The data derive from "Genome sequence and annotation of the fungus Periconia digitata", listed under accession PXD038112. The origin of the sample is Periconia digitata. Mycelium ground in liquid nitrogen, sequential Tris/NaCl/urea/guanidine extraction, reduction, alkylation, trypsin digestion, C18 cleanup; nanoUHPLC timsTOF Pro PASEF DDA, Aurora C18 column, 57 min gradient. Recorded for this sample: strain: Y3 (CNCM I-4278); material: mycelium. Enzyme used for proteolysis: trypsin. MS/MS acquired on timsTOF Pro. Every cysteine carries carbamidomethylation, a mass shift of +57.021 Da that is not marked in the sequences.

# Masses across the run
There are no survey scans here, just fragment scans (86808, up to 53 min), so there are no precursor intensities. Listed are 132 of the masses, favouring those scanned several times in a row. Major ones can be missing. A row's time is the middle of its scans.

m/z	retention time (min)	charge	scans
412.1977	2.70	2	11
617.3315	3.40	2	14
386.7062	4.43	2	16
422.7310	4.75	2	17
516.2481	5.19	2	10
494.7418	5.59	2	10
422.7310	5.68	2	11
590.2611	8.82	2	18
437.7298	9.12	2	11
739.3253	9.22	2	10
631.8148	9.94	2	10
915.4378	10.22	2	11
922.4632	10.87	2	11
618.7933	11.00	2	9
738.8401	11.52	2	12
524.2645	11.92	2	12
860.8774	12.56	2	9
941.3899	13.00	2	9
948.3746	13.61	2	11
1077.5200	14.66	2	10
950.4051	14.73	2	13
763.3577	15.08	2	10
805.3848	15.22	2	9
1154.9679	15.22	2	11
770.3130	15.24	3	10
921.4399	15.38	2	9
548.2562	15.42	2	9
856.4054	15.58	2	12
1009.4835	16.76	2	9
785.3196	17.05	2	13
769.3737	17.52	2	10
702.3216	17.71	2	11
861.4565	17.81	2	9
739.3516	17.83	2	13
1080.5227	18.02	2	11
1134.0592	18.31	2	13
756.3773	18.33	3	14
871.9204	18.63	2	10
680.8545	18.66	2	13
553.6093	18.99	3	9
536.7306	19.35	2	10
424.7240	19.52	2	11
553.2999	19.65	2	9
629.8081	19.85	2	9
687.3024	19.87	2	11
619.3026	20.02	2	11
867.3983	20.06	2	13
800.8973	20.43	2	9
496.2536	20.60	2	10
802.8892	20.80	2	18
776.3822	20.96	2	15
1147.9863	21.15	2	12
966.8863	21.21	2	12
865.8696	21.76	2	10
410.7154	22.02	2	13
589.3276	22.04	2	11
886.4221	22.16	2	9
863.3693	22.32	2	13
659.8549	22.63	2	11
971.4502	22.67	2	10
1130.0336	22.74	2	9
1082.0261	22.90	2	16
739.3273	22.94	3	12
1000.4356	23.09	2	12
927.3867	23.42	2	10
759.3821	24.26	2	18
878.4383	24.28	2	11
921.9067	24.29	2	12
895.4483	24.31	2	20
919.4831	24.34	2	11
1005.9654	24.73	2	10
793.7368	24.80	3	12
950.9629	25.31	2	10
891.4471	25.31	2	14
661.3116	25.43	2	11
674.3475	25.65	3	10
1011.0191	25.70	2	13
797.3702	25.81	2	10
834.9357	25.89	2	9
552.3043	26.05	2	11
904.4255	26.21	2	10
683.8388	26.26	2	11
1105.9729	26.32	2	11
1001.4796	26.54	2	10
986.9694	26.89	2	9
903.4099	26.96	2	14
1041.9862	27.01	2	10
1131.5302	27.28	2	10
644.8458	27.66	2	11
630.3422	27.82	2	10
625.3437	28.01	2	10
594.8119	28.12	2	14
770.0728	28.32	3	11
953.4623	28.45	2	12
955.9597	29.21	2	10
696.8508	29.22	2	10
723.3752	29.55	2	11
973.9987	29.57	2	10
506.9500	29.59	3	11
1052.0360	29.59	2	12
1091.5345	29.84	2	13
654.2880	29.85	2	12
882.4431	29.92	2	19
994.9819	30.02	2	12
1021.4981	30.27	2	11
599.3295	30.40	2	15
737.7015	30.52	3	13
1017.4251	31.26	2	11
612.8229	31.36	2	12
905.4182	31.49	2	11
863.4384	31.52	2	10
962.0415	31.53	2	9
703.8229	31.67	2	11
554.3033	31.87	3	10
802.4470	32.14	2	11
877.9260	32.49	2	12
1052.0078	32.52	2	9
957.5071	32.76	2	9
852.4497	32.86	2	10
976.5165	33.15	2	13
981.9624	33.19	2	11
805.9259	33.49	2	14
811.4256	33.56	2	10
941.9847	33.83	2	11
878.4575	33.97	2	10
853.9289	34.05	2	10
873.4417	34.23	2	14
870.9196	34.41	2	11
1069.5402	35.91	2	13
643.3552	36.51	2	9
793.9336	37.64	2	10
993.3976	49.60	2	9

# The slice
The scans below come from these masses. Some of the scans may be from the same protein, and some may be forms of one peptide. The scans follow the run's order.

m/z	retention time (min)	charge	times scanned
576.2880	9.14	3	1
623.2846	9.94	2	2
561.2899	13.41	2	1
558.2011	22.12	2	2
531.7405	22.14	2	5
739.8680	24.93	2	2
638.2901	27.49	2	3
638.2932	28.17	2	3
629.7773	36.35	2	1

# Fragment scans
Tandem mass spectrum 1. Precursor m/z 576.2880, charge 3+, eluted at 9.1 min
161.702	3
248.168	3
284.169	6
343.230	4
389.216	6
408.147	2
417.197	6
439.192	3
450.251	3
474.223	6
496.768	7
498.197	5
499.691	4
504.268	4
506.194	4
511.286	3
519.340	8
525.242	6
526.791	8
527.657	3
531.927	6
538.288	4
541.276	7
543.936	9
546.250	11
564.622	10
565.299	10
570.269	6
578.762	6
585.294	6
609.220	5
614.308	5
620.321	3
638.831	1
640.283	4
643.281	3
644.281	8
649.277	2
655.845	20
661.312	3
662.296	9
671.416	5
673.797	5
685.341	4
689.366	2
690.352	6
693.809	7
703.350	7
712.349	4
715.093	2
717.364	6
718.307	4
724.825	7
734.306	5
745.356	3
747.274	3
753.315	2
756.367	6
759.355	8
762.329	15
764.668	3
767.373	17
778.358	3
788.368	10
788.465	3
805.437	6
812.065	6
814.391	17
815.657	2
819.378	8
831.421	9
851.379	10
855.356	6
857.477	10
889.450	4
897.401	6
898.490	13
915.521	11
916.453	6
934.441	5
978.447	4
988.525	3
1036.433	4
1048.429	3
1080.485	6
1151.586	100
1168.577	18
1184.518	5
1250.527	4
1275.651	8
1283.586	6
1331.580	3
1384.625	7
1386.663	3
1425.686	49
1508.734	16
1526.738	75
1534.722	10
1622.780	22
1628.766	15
Fragment ions:
m/z 343.230: y3
m/z 671.416: y6
m/z 857.477: y8
m/z 541.276: y10++
m/z 1168.577: y11
m/z 620.321: y12++
m/z 655.845: y13++
m/z 1425.686: y14
m/z 1526.738: y15
m/z 814.391: y16++
m/z 417.197: b4
m/z 1384.625: b14
m/z 1151.586: y11-NH3
m/z 1508.734: y15-H2O
Call: VTTDAASSHADKEAVPK 0.99
Source protein: Pyruvate dehydrogenase E1 component subunit alpha (PDIGIT_LOCUS7555, A0A9W4UF00)

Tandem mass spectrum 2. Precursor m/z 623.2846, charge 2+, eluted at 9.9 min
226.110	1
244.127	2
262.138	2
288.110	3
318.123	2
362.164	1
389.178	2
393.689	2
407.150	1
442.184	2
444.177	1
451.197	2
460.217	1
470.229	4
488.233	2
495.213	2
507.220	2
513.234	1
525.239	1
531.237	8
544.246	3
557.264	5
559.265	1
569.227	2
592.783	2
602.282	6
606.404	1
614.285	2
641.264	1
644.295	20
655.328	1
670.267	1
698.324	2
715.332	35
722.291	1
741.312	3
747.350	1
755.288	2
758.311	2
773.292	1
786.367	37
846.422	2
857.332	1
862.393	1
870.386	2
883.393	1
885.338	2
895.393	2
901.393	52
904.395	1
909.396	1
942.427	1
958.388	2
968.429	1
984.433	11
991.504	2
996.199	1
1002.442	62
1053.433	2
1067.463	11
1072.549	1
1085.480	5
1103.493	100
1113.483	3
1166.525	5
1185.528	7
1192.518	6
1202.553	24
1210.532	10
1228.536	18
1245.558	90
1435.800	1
Fragment ions:
m/z 262.138: y2
m/z 470.229: y4
m/z 557.264: y5
m/z 644.295: y6
m/z 715.332: y7
m/z 786.367: y8
m/z 393.689: y8++
m/z 901.393: y9
m/z 451.197: y9++
m/z 1002.442: y10
m/z 1103.493: y11
m/z 244.127: b2
m/z 531.237: b5
m/z 602.282: b6
m/z 984.433: b10
m/z 883.393: y9-H2O
m/z 1085.480: y11-H2O
m/z 442.184: b4-H2O
m/z 513.234: b5-H2O
m/z 895.393: b9-H2O
m/z 614.285: parent-H2O++
m/z 1245.558: parent
Call: [Carbamyl]-VTTDAASSHADK 0.80
Source protein: Pyruvate dehydrogenase E1 component subunit alpha (PDIGIT_LOCUS7555, A0A9W4UF00), if the peptide is right

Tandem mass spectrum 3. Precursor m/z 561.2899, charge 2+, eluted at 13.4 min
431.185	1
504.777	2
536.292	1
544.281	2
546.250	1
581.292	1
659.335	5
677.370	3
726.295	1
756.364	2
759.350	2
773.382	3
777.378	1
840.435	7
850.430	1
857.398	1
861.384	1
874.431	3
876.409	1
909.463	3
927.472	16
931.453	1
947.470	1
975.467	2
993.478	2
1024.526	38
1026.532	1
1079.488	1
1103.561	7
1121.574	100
Fragment ions:
m/z 677.370: y6
m/z 840.435: y7
m/z 927.472: y8
m/z 1024.526: y9
m/z 546.250: b5
m/z 659.335: b6
m/z 773.382: b7
m/z 874.431: b8
m/z 975.467: b9
m/z 909.463: y8-H2O
m/z 756.364: b7-NH3
m/z 857.398: b8-NH3
m/z 947.470: a9
m/z 1121.574: parent
Call: PPSYTLNTTK 0.99
Source protein: Pyruvate dehydrogenase E1 component subunit alpha (PDIGIT_LOCUS7555, A0A9W4UF00)

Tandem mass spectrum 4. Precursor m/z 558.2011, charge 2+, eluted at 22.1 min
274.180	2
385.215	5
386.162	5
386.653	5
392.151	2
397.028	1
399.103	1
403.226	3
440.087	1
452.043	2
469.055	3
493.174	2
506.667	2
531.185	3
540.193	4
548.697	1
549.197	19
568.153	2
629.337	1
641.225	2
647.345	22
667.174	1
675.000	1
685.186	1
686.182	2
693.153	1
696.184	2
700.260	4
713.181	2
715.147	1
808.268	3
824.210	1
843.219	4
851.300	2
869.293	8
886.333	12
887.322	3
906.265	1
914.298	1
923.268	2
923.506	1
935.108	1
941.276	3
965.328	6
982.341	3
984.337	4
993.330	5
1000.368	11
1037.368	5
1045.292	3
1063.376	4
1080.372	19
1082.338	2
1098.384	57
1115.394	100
Fragment ions:
m/z 403.226: y3
m/z 647.345: y5
m/z 886.333: y7
m/z 1000.368: y8
m/z 469.055: b4
m/z 713.181: b6
m/z 941.276: b8
m/z 385.215: y3-H2O
m/z 629.337: y5-H2O
m/z 869.293: y7-NH3
m/z 982.341: y8-H2O
m/z 824.210: b7-H2O
m/z 923.268: b8-H2O
m/z 549.197: parent-H2O++
m/z 1115.394: parent
Call: DNDAPFEVR + an iron(III) ion in place of three protons (+52.911 Da) (site open) 0.90
Source protein: Pyruvate dehydrogenase E1 component subunit alpha (PDIGIT_LOCUS7555, A0A9W4UF00)

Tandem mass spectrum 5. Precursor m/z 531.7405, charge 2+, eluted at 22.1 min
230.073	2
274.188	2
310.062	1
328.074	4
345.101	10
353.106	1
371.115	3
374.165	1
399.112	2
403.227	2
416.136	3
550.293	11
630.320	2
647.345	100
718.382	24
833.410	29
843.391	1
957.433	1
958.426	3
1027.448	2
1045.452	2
Against scan 4, the neutral mass is about 52.92 Da lighter. The peaks in common include that scan's y3 and y5. Moved by the same mass: scan 4's b4 to 416.136, y7 to 833.410.
Fragment ions:
m/z 274.188: y2
m/z 403.227: y3
m/z 550.293: y4
m/z 647.345: y5
m/z 718.382: y6
m/z 833.410: y7
m/z 230.073: b2
m/z 345.101: b3
m/z 416.136: b4
m/z 630.320: y5-NH3
m/z 328.074: b3-NH3
m/z 399.112: b4-NH3
m/z 374.165: PFE internal
Call: DNDAPFEVR 0.99
Source protein: Pyruvate dehydrogenase E1 component subunit alpha (PDIGIT_LOCUS7555, A0A9W4UF00)

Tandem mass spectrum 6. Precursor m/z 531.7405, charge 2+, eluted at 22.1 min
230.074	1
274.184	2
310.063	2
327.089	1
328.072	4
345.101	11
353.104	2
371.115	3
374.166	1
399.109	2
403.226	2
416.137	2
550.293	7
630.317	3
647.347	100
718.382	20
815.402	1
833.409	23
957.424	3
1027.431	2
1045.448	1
The same precursor as scan 5 and at about the same time. Recurring here: scan 5's b3, b4, y2, y3, y4, y5, y6 and y7.
Fragment ions:
m/z 274.184: y2
m/z 403.226: y3
m/z 550.293: y4
m/z 647.347: y5
m/z 718.382: y6
m/z 833.409: y7
m/z 230.074: b2
m/z 345.101: b3
m/z 416.137: b4
m/z 630.317: y5-NH3
m/z 815.402: y7-H2O
m/z 327.089: b3-H2O
m/z 328.072: b3-NH3
m/z 399.109: b4-NH3
m/z 374.166: PFE internal
Call: DNDAPFEVR 0.99
Source protein: Pyruvate dehydrogenase E1 component subunit alpha (PDIGIT_LOCUS7555, A0A9W4UF00)

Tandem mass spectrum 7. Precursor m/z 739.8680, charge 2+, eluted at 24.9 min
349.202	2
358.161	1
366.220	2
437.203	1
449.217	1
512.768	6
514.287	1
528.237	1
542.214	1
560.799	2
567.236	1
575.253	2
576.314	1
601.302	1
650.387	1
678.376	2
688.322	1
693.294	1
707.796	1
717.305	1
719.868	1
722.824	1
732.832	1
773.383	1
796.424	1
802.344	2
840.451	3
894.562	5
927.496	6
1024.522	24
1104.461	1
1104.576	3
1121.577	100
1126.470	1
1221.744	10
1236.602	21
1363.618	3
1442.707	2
Fragment ions:
m/z 349.202: y3
m/z 840.451: y7
m/z 927.496: y8
m/z 1024.522: y9
m/z 512.768: y9++
m/z 1121.577: y10
m/z 1236.602: y11
m/z 358.161: b3
m/z 1104.576: y10-NH3
m/z 437.203: b4-H2O
Call: ELDPPSYTLNTTK 0.99
Source protein: Pyruvate dehydrogenase E1 component subunit alpha (PDIGIT_LOCUS7555, A0A9W4UF00)

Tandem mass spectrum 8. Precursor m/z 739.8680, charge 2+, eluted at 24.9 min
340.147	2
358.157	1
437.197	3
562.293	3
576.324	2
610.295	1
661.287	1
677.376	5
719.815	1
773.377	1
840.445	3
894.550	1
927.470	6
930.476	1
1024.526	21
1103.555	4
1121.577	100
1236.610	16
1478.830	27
Same precursor as scan 7 and at about the same time. Shared peaks include that scan's b3, y7, y9, y10 and y11.
Fragment ions:
m/z 576.324: y5
m/z 677.376: y6
m/z 840.445: y7
m/z 927.470: y8
m/z 1024.526: y9
m/z 1121.577: y10
m/z 1236.610: y11
m/z 358.157: b3
m/z 1103.555: y10-H2O
m/z 610.295: y11-NH3++
m/z 340.147: b3-H2O
m/z 437.197: b4-H2O
Call: ELDPPSYTLNTTK 0.99
Source protein: Pyruvate dehydrogenase E1 component subunit alpha (PDIGIT_LOCUS7555, A0A9W4UF00)

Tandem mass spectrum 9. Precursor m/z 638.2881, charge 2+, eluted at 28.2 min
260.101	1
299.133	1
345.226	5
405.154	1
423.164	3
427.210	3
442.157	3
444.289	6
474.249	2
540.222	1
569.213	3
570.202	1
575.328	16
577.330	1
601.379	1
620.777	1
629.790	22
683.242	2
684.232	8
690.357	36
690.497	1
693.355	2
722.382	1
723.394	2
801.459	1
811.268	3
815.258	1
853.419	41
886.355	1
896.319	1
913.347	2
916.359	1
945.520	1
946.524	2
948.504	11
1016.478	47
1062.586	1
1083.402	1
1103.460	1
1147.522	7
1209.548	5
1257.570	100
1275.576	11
Fragment ions:
m/z 345.226: y3
m/z 444.289: y4
m/z 575.328: y5
m/z 690.357: y6
m/z 853.419: y7
m/z 427.210: y7++
m/z 1016.478: y8
m/z 1147.522: y9
m/z 260.101: b2
m/z 423.164: b3
m/z 405.154: b3-H2O
m/z 569.213: b4-NH3
m/z 683.242: b5-H2O
m/z 684.232: b5-NH3
m/z 815.258: b6-NH3
m/z 913.347: b7-H2O
m/z 629.790: parent-NH3++
m/z 1275.576: parent
m/z 442.157: YYD internal
Call: QMYYDMVAVR 0.99
Source protein: Pyruvate dehydrogenase E1 component subunit alpha (PDIGIT_LOCUS7555, A0A9W4UF00)

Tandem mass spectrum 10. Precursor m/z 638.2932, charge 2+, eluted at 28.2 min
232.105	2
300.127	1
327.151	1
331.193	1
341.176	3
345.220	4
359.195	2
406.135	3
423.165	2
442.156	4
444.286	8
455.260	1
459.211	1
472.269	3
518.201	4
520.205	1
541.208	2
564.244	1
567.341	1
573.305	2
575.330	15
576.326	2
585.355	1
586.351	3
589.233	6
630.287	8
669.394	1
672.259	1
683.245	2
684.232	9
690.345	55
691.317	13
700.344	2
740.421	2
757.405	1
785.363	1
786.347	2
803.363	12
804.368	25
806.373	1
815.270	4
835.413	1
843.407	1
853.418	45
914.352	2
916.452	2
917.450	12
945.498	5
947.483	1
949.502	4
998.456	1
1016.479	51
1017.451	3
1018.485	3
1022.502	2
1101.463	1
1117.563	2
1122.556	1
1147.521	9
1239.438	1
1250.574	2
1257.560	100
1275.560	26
The same precursor as scan 9 and at about the same time. Recurring here: that scan's b3, y3, y4, y5, y6, y7, y8 and y9.
Fragment ions:
m/z 345.220: y3
m/z 444.286: y4
m/z 575.330: y5
m/z 690.345: y6
m/z 853.418: y7
m/z 1016.479: y8
m/z 1147.521: y9
m/z 423.165: b3
m/z 1101.463: b9
m/z 835.413: y7-H2O
m/z 998.456: y8-H2O
m/z 406.135: b3-NH3
m/z 683.245: b5-H2O
m/z 684.232: b5-NH3
m/z 815.270: b6-NH3
m/z 232.105: a2
m/z 442.156: YYD internal
Call: QMYYDMVAVR 0.99
Source protein: Pyruvate dehydrogenase E1 component subunit alpha (PDIGIT_LOCUS7555, A0A9W4UF00)

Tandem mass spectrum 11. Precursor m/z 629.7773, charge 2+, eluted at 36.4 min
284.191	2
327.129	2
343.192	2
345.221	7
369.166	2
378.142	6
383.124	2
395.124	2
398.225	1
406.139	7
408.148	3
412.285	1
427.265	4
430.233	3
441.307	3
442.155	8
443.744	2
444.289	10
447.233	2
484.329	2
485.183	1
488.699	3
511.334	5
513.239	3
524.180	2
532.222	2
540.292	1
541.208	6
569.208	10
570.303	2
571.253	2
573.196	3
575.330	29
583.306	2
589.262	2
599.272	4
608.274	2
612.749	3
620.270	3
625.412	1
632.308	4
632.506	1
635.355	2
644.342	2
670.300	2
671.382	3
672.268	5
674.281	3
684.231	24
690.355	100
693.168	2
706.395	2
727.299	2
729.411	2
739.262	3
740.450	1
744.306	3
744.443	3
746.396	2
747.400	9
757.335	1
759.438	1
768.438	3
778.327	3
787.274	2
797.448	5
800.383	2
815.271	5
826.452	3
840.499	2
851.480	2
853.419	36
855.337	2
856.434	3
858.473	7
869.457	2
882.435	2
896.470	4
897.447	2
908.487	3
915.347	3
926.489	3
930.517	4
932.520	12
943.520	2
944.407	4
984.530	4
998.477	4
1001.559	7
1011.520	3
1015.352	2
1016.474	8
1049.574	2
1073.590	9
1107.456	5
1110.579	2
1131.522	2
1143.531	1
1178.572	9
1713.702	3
Against scan 9, this peptide measures about 17.02 Da lighter. Recurring here: scan 9's y3, y4, y5, y6, y7 and y8. Shifted by that mass: that scan's b3 to 406.139.
Fragment ions:
m/z 345.221: y3
m/z 444.289: y4
m/z 575.330: y5
m/z 690.355: y6
m/z 853.419: y7
m/z 1016.474: y8
m/z 406.139: b3
m/z 569.208: b4
m/z 684.231: b5
m/z 815.271: b6
m/z 427.265: y4-NH3
m/z 998.477: y8-H2O
m/z 378.142: a3
m/z 541.208: a4
m/z 787.274: a6
m/z 327.129: YY internal
m/z 442.155: YYD internal
m/z 573.196: MYYD internal
Call: [Gln->pyro-Glu]-QMYYDMVAVR 0.99
Source protein: Pyruvate dehydrogenase E1 component subunit alpha (PDIGIT_LOCUS7555, A0A9W4UF00)

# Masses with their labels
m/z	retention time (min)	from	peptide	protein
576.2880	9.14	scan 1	VTTDAASSHADKEAVPK	Pyruvate dehydrogenase E1 component subunit alpha (A0A9W4UF00)
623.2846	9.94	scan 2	[Carbamyl]-VTTDAASSHADK (uncertain)	Pyruvate dehydrogenase E1 component subunit alpha (A0A9W4UF00), if the peptide is right
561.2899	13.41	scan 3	PPSYTLNTTK	Pyruvate dehydrogenase E1 component subunit alpha (A0A9W4UF00)
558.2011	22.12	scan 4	DNDAPFEVR with an iron(III) ion in place of three protons (+52.911 Da) (unlocalised)	Pyruvate dehydrogenase E1 component subunit alpha (A0A9W4UF00)
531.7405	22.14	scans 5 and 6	DNDAPFEVR	Pyruvate dehydrogenase E1 component subunit alpha (A0A9W4UF00)
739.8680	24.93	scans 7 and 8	ELDPPSYTLNTTK	Pyruvate dehydrogenase E1 component subunit alpha (A0A9W4UF00)
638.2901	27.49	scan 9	QMYYDMVAVR	Pyruvate dehydrogenase E1 component subunit alpha (A0A9W4UF00)
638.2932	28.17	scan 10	QMYYDMVAVR	Pyruvate dehydrogenase E1 component subunit alpha (A0A9W4UF00)
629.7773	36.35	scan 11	[Gln->pyro-Glu]-QMYYDMVAVR	Pyruvate dehydrogenase E1 component subunit alpha (A0A9W4UF00)

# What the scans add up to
- Scans 1, 3, 4, 5, 6, 7, 8, 9, 10 and 11: 5 peptides of Pyruvate dehydrogenase E1 component subunit alpha (PDIGIT_LOCUS7555, A0A9W4UF00). These scans cover residues 24-49, 59-71 and 76-85 of its 419 residues. Scan 2 may belong here too.